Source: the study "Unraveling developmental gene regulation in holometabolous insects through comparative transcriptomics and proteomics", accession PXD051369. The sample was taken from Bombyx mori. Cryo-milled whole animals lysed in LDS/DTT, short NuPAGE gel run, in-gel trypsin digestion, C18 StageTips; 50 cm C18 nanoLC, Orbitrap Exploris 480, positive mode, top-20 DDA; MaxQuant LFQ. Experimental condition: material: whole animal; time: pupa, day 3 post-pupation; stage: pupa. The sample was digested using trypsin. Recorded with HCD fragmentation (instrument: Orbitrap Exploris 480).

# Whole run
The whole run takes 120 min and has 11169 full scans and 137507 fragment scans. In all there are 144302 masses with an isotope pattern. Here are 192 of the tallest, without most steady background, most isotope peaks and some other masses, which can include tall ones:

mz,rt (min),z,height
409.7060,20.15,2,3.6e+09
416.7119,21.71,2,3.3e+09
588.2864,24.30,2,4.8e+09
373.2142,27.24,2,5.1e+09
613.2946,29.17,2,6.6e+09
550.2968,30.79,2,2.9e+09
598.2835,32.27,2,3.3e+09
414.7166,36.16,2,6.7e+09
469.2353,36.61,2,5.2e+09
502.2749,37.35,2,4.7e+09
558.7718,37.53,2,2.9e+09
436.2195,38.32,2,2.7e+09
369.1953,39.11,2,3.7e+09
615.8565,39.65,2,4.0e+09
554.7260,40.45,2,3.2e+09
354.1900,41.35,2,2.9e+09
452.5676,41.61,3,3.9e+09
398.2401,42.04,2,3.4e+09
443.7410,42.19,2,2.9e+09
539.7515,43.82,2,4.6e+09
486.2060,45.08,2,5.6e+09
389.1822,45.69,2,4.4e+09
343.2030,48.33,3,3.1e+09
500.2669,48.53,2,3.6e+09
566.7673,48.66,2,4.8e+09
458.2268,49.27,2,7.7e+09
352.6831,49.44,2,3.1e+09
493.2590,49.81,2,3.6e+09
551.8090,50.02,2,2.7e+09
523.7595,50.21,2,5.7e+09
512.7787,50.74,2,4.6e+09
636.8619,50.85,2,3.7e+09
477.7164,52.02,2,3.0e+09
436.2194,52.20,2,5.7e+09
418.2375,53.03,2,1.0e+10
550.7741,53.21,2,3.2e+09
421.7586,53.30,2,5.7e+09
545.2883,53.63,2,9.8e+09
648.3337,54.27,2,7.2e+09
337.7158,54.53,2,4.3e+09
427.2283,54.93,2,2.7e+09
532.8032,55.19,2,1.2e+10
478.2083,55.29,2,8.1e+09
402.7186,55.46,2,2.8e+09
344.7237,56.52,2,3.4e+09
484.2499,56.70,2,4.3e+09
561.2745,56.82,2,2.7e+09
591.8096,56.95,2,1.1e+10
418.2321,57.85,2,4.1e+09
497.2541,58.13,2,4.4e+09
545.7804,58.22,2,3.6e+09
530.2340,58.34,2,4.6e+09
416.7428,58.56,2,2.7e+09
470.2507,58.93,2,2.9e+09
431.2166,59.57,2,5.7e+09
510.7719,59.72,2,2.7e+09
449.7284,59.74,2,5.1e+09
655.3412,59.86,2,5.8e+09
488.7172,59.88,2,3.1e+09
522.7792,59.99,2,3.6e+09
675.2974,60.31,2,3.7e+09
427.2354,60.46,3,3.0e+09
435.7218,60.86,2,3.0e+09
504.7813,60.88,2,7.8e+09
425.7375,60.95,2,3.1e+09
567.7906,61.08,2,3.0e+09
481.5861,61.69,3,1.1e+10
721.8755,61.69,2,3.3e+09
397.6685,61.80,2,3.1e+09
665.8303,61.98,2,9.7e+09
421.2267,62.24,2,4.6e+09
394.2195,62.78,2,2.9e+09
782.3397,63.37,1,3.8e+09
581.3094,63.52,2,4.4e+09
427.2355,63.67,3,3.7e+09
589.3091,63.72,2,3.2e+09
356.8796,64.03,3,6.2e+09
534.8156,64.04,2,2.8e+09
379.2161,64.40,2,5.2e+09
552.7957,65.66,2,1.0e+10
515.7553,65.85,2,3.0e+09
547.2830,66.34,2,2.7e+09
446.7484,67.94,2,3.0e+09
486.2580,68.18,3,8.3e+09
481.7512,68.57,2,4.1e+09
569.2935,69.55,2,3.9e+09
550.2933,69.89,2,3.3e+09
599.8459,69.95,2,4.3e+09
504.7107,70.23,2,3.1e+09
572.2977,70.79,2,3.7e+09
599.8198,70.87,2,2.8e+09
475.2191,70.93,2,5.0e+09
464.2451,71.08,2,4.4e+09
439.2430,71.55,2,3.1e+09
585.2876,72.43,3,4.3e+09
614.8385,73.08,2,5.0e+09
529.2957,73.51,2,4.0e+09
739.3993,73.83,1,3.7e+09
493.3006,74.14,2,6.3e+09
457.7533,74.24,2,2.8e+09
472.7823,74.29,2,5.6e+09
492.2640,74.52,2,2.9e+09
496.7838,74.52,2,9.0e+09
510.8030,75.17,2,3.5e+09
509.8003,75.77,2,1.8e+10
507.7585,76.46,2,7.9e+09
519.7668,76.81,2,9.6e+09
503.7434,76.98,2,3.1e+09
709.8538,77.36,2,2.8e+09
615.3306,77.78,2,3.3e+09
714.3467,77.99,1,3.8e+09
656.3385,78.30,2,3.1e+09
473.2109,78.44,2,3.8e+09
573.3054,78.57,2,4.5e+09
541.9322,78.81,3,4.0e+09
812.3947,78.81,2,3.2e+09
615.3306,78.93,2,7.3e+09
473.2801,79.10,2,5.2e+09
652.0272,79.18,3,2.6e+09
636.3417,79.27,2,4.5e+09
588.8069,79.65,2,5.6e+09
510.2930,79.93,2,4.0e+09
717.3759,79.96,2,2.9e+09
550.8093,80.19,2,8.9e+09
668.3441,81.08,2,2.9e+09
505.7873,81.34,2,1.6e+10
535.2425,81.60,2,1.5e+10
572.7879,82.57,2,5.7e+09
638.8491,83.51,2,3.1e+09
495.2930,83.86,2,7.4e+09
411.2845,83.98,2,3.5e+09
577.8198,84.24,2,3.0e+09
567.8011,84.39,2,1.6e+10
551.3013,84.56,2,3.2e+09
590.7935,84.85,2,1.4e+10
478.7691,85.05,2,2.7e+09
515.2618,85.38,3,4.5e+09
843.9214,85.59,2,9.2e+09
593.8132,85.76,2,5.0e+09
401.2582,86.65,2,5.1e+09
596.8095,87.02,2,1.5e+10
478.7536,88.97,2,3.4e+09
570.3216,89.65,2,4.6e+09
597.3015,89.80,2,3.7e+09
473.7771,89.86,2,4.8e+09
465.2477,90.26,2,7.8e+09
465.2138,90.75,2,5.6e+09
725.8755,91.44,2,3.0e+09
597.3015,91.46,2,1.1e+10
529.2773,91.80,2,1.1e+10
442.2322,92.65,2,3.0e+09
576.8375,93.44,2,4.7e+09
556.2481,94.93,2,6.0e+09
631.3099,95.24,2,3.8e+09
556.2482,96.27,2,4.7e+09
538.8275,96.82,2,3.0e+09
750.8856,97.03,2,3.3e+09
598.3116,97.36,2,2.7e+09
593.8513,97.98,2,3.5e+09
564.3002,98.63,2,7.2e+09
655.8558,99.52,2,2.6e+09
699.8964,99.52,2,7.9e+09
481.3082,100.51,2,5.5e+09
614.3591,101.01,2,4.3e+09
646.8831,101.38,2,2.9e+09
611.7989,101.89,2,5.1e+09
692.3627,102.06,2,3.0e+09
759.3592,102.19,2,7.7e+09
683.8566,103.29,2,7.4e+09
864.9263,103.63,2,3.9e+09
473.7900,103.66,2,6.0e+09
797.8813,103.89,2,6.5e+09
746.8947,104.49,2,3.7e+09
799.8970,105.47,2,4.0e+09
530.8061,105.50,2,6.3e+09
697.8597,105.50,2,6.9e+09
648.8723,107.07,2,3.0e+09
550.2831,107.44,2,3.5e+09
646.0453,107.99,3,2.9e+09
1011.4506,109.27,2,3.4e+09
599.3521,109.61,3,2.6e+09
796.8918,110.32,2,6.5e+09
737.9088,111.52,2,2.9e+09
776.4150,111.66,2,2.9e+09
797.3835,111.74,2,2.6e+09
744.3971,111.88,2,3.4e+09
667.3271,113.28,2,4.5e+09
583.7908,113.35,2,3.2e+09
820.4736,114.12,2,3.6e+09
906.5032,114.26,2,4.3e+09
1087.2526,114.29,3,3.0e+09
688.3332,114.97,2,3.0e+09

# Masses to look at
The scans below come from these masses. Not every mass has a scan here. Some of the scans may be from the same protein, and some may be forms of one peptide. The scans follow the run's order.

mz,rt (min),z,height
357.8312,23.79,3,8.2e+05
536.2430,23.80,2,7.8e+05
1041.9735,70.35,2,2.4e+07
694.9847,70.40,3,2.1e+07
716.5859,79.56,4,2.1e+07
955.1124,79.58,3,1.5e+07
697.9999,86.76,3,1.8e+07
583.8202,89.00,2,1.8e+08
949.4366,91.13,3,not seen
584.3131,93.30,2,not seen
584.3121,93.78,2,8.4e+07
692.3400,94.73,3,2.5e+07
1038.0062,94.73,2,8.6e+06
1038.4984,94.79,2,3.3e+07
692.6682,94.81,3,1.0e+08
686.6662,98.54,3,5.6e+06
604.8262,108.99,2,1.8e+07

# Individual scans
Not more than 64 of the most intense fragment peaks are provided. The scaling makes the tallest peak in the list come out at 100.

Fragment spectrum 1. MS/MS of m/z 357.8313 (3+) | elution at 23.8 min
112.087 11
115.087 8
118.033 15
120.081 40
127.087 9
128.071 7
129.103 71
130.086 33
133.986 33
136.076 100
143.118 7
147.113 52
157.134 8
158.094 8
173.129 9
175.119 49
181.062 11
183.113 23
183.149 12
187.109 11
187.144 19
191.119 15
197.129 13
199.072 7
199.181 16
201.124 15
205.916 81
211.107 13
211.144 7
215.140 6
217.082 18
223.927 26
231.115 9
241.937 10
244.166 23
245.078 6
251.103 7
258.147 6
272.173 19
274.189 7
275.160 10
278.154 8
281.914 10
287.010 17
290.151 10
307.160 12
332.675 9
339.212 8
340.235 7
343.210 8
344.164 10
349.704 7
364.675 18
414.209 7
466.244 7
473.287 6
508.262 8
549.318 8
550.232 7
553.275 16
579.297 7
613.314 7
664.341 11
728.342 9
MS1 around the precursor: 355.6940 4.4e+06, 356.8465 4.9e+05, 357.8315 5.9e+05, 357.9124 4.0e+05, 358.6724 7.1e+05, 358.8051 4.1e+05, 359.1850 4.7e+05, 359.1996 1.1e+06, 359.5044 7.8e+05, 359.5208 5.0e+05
Putative peptide: DEVDYM[Oxidation]RK
Reliability: very high, 98%
Runners-up: -
Protein: Phosphoribosylaminoimidazole carboxylase (732910, Q1HQ66)
Ion assignments:
mz,ion
136.076,immonium Y
129.103,y1-18
147.113,y1
130.086,y1-17
217.082,a2
364.675,y5^2
307.160,y4^2
664.341,y5-64
112.087,immonium R-17
275.160,y4-64^2
728.342,y5
332.675,y5-64^2
549.318,y4-64
414.209,y6^2
613.314,y4
245.078,b2

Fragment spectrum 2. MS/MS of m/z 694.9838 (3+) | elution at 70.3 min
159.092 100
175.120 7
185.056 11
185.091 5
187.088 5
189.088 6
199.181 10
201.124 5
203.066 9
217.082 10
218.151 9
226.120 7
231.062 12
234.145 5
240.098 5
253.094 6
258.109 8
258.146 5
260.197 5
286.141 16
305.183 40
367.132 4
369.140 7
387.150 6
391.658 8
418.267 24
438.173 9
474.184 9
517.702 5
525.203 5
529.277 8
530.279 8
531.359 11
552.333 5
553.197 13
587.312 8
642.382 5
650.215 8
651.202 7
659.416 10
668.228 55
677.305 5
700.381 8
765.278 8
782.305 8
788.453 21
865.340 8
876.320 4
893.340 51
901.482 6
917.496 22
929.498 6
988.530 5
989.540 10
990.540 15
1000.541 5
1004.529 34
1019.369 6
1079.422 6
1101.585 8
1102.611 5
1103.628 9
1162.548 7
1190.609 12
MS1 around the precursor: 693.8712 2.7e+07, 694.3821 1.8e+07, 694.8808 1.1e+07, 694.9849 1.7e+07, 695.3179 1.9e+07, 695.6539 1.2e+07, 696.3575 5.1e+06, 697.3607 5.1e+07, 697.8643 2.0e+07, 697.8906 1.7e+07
Putative peptide: DDANHDPQWSEEQIISAK
Reliability: very high, 99%
Runners-up: -
Protein: Phosphoribosylaminoimidazole carboxylase (732910, Q1HQ66)
Ion assignments:
mz,ion
159.092,immonium W
668.228,b6
893.340,b8
305.183,y3
1004.529,y9
418.267,y4
917.496,y8
788.453,y7
553.197,b5
231.062,b2
1190.609,y10
659.416,y6
217.082,internal SE
218.151,y2
438.173,b8-18^2
203.066,a2
474.184,internal SEEQ
258.109,internal EQ
865.340,a8
650.215,b6-18
765.278,b7
651.202,b6-17
226.120,internal PQ
369.140,internal EEQ-18
1079.422,b9
189.088,internal SE-28
387.150,internal EEQ
253.094,internal HD
525.203,a5
642.382,y6-17
240.098,internal EQ-18
201.124,y2-17
876.320,b8-17

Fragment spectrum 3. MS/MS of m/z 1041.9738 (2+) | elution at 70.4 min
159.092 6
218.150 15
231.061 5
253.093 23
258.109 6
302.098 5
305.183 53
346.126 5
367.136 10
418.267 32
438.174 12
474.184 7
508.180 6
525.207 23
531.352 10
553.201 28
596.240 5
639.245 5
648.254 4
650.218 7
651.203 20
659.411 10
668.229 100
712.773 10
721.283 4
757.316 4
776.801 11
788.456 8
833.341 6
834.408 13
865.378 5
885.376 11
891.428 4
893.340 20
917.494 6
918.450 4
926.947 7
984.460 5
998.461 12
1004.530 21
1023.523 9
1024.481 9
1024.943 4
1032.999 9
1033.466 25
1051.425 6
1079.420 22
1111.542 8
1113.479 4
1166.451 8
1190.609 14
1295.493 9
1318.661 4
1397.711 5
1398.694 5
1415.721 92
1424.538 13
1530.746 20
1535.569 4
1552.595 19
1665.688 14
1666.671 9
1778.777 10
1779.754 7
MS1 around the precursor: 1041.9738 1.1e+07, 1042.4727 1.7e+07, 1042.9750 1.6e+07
The same neutral mass as scan 2, in a different charge state and at about the same time. The peaks in common include that scan's y2, y3, y4, y6, y7, y8, y9 and y10.
Putative peptide: DDANHDPQWSEEQIISAK
Reliability: very high, 99%
Runners-up: -
Protein: Phosphoribosylaminoimidazole carboxylase (732910, Q1HQ66)
Ion assignments:
mz,ion
668.229,b6
1415.721,y12
305.183,y3
418.267,y4
553.201,b5
1033.466,precursor-17^2
525.207,a5
253.093,internal HD
1079.420,b9
1004.530,y9
893.340,b8
1530.746,y13
651.203,b6-17
1552.595,b13
218.150,y2
1665.688,b14
1190.609,y10
1424.538,b12
834.408,y14^2
438.174,internal DANH
776.801,b13^2
659.411,y6
531.352,y5
712.773,b12^2
367.136,internal NHD
1778.777,b15
1295.493,b11
788.456,y7
1166.451,b10
650.218,b6-18
474.184,internal SEEQ
926.947,y16^2
833.341,b14^2
258.109,internal EQ
917.494,y8
159.092,immonium W
1051.425,a9
302.098,b3
231.061,b2
1398.694,y12-17
639.245,b11-18^2
1397.711,y12-18
984.460,y17^2
346.126,internal SEE
891.428,y15^2
1535.569,b13-17
648.254,b11^2
1318.661,y11
757.316,internal PQWSEE

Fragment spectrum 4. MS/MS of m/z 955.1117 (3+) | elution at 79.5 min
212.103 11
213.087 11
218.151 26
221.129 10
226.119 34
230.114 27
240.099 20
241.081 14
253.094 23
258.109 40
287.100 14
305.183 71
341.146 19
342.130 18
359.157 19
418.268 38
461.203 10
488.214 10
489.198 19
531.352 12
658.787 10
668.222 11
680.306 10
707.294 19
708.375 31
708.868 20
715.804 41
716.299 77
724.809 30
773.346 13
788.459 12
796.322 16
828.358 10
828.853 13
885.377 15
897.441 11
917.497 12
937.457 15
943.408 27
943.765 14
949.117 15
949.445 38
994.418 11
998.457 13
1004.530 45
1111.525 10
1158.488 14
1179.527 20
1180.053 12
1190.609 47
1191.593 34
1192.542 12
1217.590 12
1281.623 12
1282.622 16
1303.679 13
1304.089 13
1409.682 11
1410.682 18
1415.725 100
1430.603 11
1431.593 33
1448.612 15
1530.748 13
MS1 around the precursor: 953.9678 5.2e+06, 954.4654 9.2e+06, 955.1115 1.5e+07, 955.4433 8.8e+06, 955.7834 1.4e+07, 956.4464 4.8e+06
Relative to scan 3, this peptide measures about 780.38 Da heavier. Shared peaks include that scan's y4, y5, y7, y8, y9, y10, y12 and y13. Shifted by that mass: that scan's b6 to 1448.612 (b12 here).
Putative peptide: QETFFKDDANHDPQWSEEQIISAK
Reliability: very high, 99%
Runners-up: -
Protein: Phosphoribosylaminoimidazole carboxylase (732910, Q1HQ66)
Ion assignments:
mz,ion
1415.725,y12
716.299,b12-17^2
305.183,y3
1190.609,y10
1004.530,y9
715.804,b12-18^2
258.109,b2
949.445,precursor-17^3
418.268,y4
226.119,internal PQ
1431.593,b12-17
724.809,b12^2
230.114,a2
218.151,y2
253.094,internal HD
240.099,b2-18
341.146,b3-18
359.157,b3
489.198,b4-17
342.130,b3-17
949.117,precursor-18^3
1448.612,b12
1158.488,b19-17^2
241.081,b2-17
828.853,b14-17^2
1530.748,y13
917.497,y8
788.459,y7
531.352,y5
994.418,b8-17
1430.603,b12-18
213.087,internal DP
488.214,b4-18
828.358,b14-18^2
658.787,b11-17^2

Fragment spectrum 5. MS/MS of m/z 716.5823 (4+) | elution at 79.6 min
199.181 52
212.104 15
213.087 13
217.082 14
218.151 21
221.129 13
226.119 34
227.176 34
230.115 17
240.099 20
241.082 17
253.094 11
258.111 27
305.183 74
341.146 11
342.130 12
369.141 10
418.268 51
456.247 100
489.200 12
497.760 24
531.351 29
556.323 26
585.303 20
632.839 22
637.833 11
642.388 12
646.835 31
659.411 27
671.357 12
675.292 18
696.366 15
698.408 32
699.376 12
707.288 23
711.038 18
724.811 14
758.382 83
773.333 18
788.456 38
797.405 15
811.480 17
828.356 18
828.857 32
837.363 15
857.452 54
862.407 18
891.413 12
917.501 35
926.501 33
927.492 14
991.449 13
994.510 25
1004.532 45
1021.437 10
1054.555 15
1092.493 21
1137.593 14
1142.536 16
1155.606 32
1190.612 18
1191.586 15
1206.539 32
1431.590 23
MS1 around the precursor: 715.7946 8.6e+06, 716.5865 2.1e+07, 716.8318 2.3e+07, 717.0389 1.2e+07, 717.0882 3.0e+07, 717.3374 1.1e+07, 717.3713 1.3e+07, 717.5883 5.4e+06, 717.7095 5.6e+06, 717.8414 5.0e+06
The same neutral mass as scan 4, in a different charge state and at about the same time. Recurring here: scan 4's y2, y3, y4, y5, y7, y8, y9 and y10.
Putative peptide: QETFFKDDANHDPQWSEEQIISAK
Reliability: very high, 99%
Runners-up: -
Protein: Phosphoribosylaminoimidazole carboxylase (732910, Q1HQ66)
Ion assignments:
mz,ion
305.183,y3
418.268,y4
1004.532,y9
788.456,y7
917.501,y8
828.857,b14-17^2
531.351,y5
258.111,b2
659.411,y6
1431.590,b12-17
218.151,y2
240.099,b2-18
1190.612,y10
773.333,b13^2
828.356,b14-18^2
241.082,b2-17
230.115,a2
837.363,b14^2
724.811,b12^2
489.200,b4-17
342.130,b3-17
642.388,y6-17
341.146,b3-18
Looks chimeric with: ILNTEYEM[Oxidation]YLK/2 at m/z 716.86, with b2 227.176, y6 862.407, y7 991.449, y8 1092.493, y9 1206.539

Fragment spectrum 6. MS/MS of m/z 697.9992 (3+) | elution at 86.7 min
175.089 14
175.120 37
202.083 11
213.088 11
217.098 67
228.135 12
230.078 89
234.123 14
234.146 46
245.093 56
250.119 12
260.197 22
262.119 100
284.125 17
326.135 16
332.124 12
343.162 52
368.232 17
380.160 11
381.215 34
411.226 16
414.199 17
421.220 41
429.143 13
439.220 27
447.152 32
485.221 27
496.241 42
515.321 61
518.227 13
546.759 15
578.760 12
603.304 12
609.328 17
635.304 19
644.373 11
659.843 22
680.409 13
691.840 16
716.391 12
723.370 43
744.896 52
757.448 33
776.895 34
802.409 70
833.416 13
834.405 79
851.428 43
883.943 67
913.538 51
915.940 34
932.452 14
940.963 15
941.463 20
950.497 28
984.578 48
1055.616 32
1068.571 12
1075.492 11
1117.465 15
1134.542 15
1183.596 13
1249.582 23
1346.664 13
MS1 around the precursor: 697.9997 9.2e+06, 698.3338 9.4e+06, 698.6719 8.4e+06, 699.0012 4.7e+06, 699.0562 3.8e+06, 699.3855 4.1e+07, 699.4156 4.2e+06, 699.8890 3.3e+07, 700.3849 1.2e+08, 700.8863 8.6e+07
Putative peptide: FNYN[Deamidated]GLLIGRDEVDYM[Oxidation]R
Reliability: very high, 99%
Runners-up: -
Protein: Phosphoribosylaminoimidazole carboxylase (732910, Q1HQ66)
Ion assignments:
mz,ion
262.119,b2
834.405,y14^2
802.409,y14-64^2
883.943,y15-64^2
245.093,b2-17
744.896,y13-64^2
421.220,y3-64
175.120,y1
776.895,y13^2
915.940,y15^2
485.221,y3
659.843,y11-64^2
635.304,y10^2
691.840,y11^2
546.759,y9-64^2
234.123,a2
578.760,y9^2
603.304,y10-64^2

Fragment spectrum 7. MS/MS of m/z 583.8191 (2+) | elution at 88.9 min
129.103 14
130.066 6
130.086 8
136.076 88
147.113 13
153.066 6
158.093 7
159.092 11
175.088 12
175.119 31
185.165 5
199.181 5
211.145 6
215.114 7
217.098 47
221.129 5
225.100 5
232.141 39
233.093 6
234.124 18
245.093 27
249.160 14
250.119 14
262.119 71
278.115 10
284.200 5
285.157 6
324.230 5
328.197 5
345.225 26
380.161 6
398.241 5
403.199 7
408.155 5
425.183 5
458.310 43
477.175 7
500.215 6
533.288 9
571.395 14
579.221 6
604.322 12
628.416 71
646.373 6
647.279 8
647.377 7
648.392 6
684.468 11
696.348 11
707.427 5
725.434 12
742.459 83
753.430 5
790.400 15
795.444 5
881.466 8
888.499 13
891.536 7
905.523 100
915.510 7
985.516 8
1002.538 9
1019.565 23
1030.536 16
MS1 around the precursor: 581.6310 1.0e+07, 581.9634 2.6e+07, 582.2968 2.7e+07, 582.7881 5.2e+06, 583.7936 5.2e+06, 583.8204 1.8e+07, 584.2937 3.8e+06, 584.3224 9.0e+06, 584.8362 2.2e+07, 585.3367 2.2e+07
Putative peptide: FNYNGLLIGR
Reliability: very high, 99%
Runners-up: -
Protein: Phosphoribosylaminoimidazole carboxylase (732910, Q1HQ66)
Ion assignments:
mz,ion
905.523,y8
136.076,immonium Y
742.459,y7
262.119,b2
628.416,y6
458.310,y4
232.141,y2
175.119,y1
245.093,b2-17
345.225,y3
1019.565,y9
234.124,a2
250.119,internal NY-28
571.395,y5
888.499,y8-17
725.434,y7-17
278.115,internal NY
1002.538,y9-17
158.093,y1-17
215.114,y2-17
285.157,internal NGL
579.221,b5-17
425.183,b3
328.197,y3-17
398.241,internal NGLL
408.155,b3-17

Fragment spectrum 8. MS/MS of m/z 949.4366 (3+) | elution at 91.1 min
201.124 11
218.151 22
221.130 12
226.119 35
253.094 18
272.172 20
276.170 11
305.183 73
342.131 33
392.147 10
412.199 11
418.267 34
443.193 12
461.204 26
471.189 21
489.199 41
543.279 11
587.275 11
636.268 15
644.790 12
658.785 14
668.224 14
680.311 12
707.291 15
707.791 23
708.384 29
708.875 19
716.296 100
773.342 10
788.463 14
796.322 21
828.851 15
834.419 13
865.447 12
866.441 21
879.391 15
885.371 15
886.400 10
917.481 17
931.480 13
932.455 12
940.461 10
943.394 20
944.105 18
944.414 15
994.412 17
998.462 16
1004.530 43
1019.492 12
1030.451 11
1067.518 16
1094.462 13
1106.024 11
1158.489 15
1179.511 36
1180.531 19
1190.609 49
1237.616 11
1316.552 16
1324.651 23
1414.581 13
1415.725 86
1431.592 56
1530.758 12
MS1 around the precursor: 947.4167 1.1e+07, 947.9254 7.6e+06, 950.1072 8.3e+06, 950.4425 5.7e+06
Compared with scan 5, the neutral mass is about 17.01 Da lighter. The peaks in common include that scan's y2, y3, y4, y7, y9 and y10. Moved by the same mass, divided by the ion's charge: scan 5's b12^2 to 716.296, b14^2 to 828.851.
Putative peptide: [Gln->pyro-Glu]-QETFFKDDANHDPQWSEEQIISAK
Reliability: very high, 99%
Runners-up: -
Protein: Phosphoribosylaminoimidazole carboxylase (732910, Q1HQ66)
Ion assignments:
mz,ion
716.296,b12^2
1415.725,y12
305.183,y3
1431.592,b12
1190.609,y10
1004.530,y9
489.199,b4
1179.511,b10
226.119,internal PQ
418.267,y4
342.131,b3
461.204,a4
707.791,b12-17^2
218.151,y2
471.189,b4-18
253.094,internal HD
994.412,b8
1316.552,b11
828.851,b14^2
636.268,b5
1158.489,b19^2
707.291,b12-18^2
879.391,b7
658.785,b11^2
788.463,y7
1094.462,b18^2
1414.581,b12-17
834.419,y14^2
1530.758,y13
201.124,y2-17
276.170,internal FK
1106.024,y19^2
412.199,internal PQW

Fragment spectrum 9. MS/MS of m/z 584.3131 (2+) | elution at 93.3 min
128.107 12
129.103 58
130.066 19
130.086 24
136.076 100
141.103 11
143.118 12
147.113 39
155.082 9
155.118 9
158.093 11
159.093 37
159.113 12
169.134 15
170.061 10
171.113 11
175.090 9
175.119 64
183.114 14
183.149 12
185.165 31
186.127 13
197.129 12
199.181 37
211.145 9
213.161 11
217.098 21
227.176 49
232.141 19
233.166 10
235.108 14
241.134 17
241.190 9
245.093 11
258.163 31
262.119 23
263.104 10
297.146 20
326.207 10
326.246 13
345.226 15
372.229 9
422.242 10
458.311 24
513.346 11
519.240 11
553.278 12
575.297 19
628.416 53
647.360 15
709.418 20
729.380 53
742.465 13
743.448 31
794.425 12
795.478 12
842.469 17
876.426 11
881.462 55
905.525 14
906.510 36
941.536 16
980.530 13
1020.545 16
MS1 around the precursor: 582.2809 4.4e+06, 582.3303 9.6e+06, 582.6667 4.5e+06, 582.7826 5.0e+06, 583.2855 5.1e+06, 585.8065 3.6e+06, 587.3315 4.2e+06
Compared with scan 7, this peptide measures about 0.99 Da heavier. Recurring here: that scan's b2, y1, y2, y3, y4 and y6. Moved by the same mass: scan 7's y7 to 743.448, y8 to 906.510, y9 to 1020.545.
Putative peptide: FNYN[Deamidated]GLLIGR
Reliability: very high, 98%
Runners-up: -
Protein: Phosphoribosylaminoimidazole carboxylase (732910, Q1HQ66)
Ion assignments:
mz,ion
136.076,immonium Y
175.119,y1
628.416,y6
906.510,y8
743.448,y7
458.311,y4
262.119,b2
232.141,y2
1020.545,y9
345.226,y3
245.093,b2-17
158.093,y1-17
372.229,y7^2

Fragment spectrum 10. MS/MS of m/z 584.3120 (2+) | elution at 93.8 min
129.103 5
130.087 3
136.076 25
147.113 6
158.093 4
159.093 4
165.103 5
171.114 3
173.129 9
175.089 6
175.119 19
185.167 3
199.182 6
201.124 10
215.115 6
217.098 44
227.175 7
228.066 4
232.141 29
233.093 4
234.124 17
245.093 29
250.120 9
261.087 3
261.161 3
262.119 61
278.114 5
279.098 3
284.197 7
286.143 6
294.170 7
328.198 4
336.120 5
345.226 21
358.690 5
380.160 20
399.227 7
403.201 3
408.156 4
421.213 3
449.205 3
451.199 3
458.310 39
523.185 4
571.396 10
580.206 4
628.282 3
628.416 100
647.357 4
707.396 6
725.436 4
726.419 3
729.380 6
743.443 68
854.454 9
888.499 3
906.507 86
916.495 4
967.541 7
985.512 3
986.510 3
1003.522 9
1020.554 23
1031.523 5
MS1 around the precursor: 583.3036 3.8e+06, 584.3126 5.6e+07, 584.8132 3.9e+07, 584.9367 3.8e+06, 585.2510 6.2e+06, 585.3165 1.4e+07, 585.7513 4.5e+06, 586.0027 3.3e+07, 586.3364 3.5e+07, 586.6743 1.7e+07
The same precursor as scan 9. Recurring here: that scan's y1, y2, y3, y4, y6, y7, y8 and y9.
Putative peptide: FNYN[Deamidated]GLLIGR
Reliability: very high, 99%
Runners-up: -
Protein: Phosphoribosylaminoimidazole carboxylase (732910, Q1HQ66)
Ion assignments:
mz,ion
628.416,y6
906.507,y8
743.443,y7
262.119,b2
458.310,y4
232.141,y2
245.093,b2-17
136.076,immonium Y
1020.554,y9
345.226,y3
175.119,y1
234.124,a2
571.396,y5
250.120,internal NY-28
1003.522,y9-17
227.175,internal LL
399.227,internal N[Deamidated]GLL
284.197,internal GLL
199.182,internal LL-28
286.143,internal N[Deamidated]GL
215.115,y2-17
278.114,internal NY
336.120,internal YN[Deamidated]G
328.198,y3-17
408.156,b3-17
580.206,b5-17
523.185,b4-17
158.093,y1-17
449.205,internal YN[Deamidated]GL
171.114,internal GL
279.098,internal YN[Deamidated]
726.419,y7-17

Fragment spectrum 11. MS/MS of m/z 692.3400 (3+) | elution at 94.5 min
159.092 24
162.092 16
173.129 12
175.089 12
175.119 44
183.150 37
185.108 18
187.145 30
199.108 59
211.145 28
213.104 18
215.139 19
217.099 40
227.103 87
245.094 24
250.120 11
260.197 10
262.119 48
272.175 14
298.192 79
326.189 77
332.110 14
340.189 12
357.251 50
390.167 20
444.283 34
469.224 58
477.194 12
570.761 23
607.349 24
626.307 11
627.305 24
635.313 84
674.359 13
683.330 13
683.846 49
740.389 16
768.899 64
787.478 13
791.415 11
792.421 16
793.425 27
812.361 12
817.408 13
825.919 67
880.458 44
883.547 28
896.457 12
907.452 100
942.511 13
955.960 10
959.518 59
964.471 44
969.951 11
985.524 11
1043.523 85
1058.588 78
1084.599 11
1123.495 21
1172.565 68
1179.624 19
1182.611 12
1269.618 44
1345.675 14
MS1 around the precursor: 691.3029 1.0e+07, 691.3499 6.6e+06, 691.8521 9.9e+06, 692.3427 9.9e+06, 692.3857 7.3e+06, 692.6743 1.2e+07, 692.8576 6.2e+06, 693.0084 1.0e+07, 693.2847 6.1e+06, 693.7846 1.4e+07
Against scan 6, this peptide measures about 16.98 Da lighter. Shared peaks include scan 6's b2 and y1. Shifted by that mass, divided by the ion's charge: that scan's y14^2 to 825.919, y15^2 to 907.452.
Putative peptide: FNYNGLLIGRDEVDYMR
Reliability: very high, 99%
Runners-up: -
Protein: Phosphoribosylaminoimidazole carboxylase (732910, Q1HQ66)
Ion assignments:
mz,ion
907.452,y15^2
825.919,y14^2
768.899,y13^2
469.224,y3
683.846,y11^2
262.119,b2
964.471,y16^2
175.119,y1
245.094,b2-17
627.305,y10^2
570.761,y9^2
1123.495,y9-17
740.389,y12^2
817.408,y14-17^2
812.361,y6
955.960,y16-17^2

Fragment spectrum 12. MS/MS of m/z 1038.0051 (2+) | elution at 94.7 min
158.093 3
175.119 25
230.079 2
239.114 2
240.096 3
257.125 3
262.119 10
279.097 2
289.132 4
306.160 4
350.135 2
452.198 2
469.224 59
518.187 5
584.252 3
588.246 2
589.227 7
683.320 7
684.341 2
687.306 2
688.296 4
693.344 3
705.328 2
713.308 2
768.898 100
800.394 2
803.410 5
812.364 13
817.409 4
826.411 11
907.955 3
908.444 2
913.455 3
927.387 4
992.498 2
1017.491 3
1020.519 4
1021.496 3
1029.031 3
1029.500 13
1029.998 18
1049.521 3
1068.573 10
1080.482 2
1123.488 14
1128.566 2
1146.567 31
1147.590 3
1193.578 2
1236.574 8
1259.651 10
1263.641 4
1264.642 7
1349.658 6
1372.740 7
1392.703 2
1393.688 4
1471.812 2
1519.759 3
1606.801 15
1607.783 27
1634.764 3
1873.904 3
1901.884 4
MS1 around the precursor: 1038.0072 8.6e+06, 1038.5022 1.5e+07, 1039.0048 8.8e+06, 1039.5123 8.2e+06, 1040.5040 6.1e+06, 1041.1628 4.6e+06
Same neutral mass as scan 11, at another charge and at about the same time. The peaks in common include scan 11's b2, y1, y3, y6 and y13^2.
Putative peptide: FNYNGLLIGRDEVDYMR
Reliability: very high, 99%
Runners-up: -
Protein: Phosphoribosylaminoimidazole carboxylase (732910, Q1HQ66)
Ion assignments:
mz,ion
768.898,y13^2
469.224,y3
175.119,y1
1029.998,precursor-17^2 M+1
1606.801,b14
1123.488,y9-17
812.364,y6
1029.500,precursor-17^2
262.119,b2
1236.574,y10-17
683.320,y5
1349.658,y11-17
1263.641,b11
306.160,y2
817.409,y14-17^2
927.387,y7
289.132,y2-17
1519.759,y13-17
158.093,y1-17
584.252,y4
1392.703,b12
452.198,y3-17
279.097,internal DY

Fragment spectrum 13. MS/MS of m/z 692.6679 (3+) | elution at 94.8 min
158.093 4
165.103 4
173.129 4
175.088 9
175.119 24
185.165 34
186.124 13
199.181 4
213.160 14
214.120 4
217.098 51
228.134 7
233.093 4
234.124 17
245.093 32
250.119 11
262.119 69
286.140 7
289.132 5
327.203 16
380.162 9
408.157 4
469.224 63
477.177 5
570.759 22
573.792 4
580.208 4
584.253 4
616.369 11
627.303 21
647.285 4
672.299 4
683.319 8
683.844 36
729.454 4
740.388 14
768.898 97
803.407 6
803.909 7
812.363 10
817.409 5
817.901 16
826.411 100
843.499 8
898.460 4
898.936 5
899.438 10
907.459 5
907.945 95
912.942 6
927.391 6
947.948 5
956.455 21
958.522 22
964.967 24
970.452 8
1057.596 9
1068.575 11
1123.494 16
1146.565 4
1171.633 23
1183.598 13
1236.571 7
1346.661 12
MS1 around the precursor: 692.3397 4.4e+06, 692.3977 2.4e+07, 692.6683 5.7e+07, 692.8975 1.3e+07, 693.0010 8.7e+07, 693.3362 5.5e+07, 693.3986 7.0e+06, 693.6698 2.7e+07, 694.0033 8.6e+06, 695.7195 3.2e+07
Against scan 11, the neutral mass is about 0.98 Da heavier. Shared peaks include scan 11's y1, y3, y6, y9^2, y10^2, y11^2, y12^2 and y13^2. Shifted by that mass, divided by the ion's charge: scan 11's y14^2 to 826.411, y15^2 to 907.945, y16^2 to 964.967.
Putative peptide: FNYN[Deamidated]GLLIGRDEVDYMR
Reliability: very high, 99%
Runners-up: -
Protein: Phosphoribosylaminoimidazole carboxylase (732910, Q1HQ66)
Ion assignments:
mz,ion
826.411,y14^2
768.898,y13^2
907.945,y15^2
262.119,b2
469.224,y3
683.844,y11^2
245.093,b2-17
175.119,y1
964.967,y16^2
570.759,y9^2
627.303,y10^2
956.455,y16-17^2
234.124,a2
817.901,y14-17^2
1123.494,y9-17
740.388,y12^2
899.438,y15-17^2
812.363,y6
683.319,y5
286.140,internal N[Deamidated]GL
1236.571,y10-17
927.391,y7
817.409,y14-18^2
289.132,y2-17
898.936,y15-18^2
580.208,b5-17
584.253,y4
408.157,b3-17
158.093,y1-17

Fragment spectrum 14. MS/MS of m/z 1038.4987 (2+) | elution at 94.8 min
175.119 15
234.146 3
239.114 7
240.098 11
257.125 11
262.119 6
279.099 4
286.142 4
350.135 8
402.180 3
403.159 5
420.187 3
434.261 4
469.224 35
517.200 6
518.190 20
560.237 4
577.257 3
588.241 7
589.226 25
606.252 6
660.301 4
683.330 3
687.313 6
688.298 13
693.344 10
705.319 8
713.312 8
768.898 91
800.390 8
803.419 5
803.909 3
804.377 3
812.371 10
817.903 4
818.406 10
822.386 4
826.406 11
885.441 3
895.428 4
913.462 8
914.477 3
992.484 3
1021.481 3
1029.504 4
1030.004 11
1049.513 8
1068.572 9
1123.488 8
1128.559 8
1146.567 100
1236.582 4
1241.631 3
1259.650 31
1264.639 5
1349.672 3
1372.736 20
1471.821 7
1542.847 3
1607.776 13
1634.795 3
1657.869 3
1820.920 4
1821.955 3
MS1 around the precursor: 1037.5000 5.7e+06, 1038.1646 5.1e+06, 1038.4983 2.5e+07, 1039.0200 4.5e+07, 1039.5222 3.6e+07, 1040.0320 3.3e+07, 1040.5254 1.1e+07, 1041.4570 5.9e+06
The same neutral mass as scan 13, in a different charge state and at about the same time. Recurring here: scan 13's b2, y1, y3, y6, y13^2 and y14^2.
Putative peptide: FNYN[Deamidated]GLLIGRDEVDYMR
Reliability: high, 90%
Runners-up: -
Protein: Phosphoribosylaminoimidazole carboxylase (732910, Q1HQ66)
Ion assignments:
mz,ion
768.898,y13^2
469.224,y3
175.119,y1
1607.776,b14
826.406,y14^2
812.371,y6
1123.488,y9-17
262.119,b2
1264.639,b11
1236.582,y10-17
286.142,internal N[Deamidated]GL
817.903,y14-17^2
1029.504,precursor-18^2
1349.672,y11-17
1634.795,y14-17

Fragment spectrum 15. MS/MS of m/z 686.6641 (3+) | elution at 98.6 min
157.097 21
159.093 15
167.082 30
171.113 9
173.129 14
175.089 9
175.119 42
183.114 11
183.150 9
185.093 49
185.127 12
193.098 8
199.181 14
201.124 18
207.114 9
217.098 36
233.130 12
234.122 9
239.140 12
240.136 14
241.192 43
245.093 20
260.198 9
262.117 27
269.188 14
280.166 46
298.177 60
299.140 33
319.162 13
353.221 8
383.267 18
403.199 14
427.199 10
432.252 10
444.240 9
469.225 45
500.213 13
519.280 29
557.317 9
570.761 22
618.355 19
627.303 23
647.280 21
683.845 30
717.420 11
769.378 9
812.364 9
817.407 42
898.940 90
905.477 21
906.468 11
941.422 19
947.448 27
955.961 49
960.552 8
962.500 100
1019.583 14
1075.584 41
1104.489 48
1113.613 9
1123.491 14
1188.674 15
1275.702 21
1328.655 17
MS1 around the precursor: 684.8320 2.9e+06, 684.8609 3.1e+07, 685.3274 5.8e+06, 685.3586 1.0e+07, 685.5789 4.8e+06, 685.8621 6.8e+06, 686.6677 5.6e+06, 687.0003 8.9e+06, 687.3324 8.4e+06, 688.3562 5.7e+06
Compared with scan 12, this peptide measures about 17.03 Da lighter. Shared peaks include scan 12's b2, y1, y3 and y6.
Putative peptide: FNYN[Ammonia-loss]GLLIGRDEVDYMR
Reliability: moderate, 70%
Runners-up: -
Protein: Phosphoribosylaminoimidazole carboxylase (732910, Q1HQ66), if the peptide is right
Ion assignments:
mz,ion
898.940,y15^2
955.961,y16^2
469.225,y3
817.407,y14^2
175.119,y1
683.845,y11^2
947.448,y16-17^2
262.117,b2
627.303,y10^2
570.761,y9^2
245.093,b2-17
1123.491,y9-17
234.122,a2
812.364,y6

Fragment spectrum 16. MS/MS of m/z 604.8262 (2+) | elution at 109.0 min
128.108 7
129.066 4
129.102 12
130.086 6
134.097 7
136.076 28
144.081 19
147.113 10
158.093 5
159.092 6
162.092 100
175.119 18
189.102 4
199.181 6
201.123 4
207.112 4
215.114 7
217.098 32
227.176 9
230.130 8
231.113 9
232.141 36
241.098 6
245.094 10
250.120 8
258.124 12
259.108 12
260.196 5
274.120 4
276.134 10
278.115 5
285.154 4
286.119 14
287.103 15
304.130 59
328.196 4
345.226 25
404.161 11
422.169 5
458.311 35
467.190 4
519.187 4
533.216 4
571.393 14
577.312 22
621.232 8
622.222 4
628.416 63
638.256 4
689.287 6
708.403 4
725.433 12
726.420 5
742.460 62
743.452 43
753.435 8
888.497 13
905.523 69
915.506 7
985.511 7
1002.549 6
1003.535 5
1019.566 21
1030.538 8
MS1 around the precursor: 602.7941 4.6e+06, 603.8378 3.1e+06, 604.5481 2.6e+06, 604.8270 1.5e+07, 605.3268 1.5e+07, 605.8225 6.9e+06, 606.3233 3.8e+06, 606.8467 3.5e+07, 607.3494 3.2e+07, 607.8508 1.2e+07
Relative to scan 7, the neutral mass is about 42.01 Da heavier. Recurring here: scan 7's y2, y3, y4, y5, y6, y7, y8 and y9. Shifted by that mass: that scan's b2 to 304.130, b3 to 467.190.
Putative peptide: [Acetyl]-FNYNGLLIGR
Reliability: moderate, 80%
Runners-up: -
Protein: Phosphoribosylaminoimidazole carboxylase (732910, Q1HQ66), if the peptide is right
Ion assignments:
mz,ion
162.092,a1
905.523,y8
628.416,y6
742.460,y7
304.130,b2
232.141,y2
458.311,y4
136.076,immonium Y
345.226,y3
1019.566,y9
175.119,y1
287.103,b2-17
571.393,y5
286.119,b2-18
888.497,y8-17
725.433,y7-17
276.134,a2
227.176,internal LL
621.232,b5-17
250.120,internal NY-28
215.114,y2-17
199.181,internal LL-28
278.115,internal NY
158.093,y1-17
328.196,y3-17
467.190,b3
638.256,b5
285.154,internal NGL

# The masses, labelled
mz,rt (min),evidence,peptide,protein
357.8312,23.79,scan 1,DEVDYM[Oxidation]RK,Phosphoribosylaminoimidazole carboxylase (Q1HQ66)
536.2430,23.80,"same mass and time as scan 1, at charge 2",DEVDYM[Oxidation]RK,Phosphoribosylaminoimidazole carboxylase (Q1HQ66)
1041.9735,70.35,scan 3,DDANHDPQWSEEQIISAK,Phosphoribosylaminoimidazole carboxylase (Q1HQ66)
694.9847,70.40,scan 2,DDANHDPQWSEEQIISAK,Phosphoribosylaminoimidazole carboxylase (Q1HQ66)
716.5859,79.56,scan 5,QETFFKDDANHDPQWSEEQIISAK,Phosphoribosylaminoimidazole carboxylase (Q1HQ66)
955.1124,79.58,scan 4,QETFFKDDANHDPQWSEEQIISAK,Phosphoribosylaminoimidazole carboxylase (Q1HQ66)
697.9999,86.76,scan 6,FNYN[Deamidated]GLLIGRDEVDYM[Oxidation]R,Phosphoribosylaminoimidazole carboxylase (Q1HQ66)
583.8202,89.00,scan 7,FNYNGLLIGR,Phosphoribosylaminoimidazole carboxylase (Q1HQ66)
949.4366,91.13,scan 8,[Gln->pyro-Glu]-QETFFKDDANHDPQWSEEQIISAK,Phosphoribosylaminoimidazole carboxylase (Q1HQ66)
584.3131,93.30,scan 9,FNYN[Deamidated]GLLIGR,Phosphoribosylaminoimidazole carboxylase (Q1HQ66)
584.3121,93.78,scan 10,FNYN[Deamidated]GLLIGR,Phosphoribosylaminoimidazole carboxylase (Q1HQ66)
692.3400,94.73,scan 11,FNYNGLLIGRDEVDYMR,Phosphoribosylaminoimidazole carboxylase (Q1HQ66)
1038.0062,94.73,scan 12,FNYNGLLIGRDEVDYMR,Phosphoribosylaminoimidazole carboxylase (Q1HQ66)
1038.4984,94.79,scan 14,FNYN[Deamidated]GLLIGRDEVDYMR,Phosphoribosylaminoimidazole carboxylase (Q1HQ66)
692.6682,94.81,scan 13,FNYN[Deamidated]GLLIGRDEVDYMR,Phosphoribosylaminoimidazole carboxylase (Q1HQ66)
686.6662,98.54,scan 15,FNYN[Ammonia-loss]GLLIGRDEVDYMR (uncertain),"Phosphoribosylaminoimidazole carboxylase (Q1HQ66), if the peptide is right"
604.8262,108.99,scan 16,[Acetyl]-FNYNGLLIGR (uncertain),"Phosphoribosylaminoimidazole carboxylase (Q1HQ66), if the peptide is right"

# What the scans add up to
- Scans 1, 2, 3, 4, 5, 6, 7, 8, 9, 10, 11, 12, 13 and 14: 5 peptides of Phosphoribosylaminoimidazole carboxylase (732910, Q1HQ66). These scans cover residues 129-170 of its 425 residues. Scans 15 and 16 may belong here too.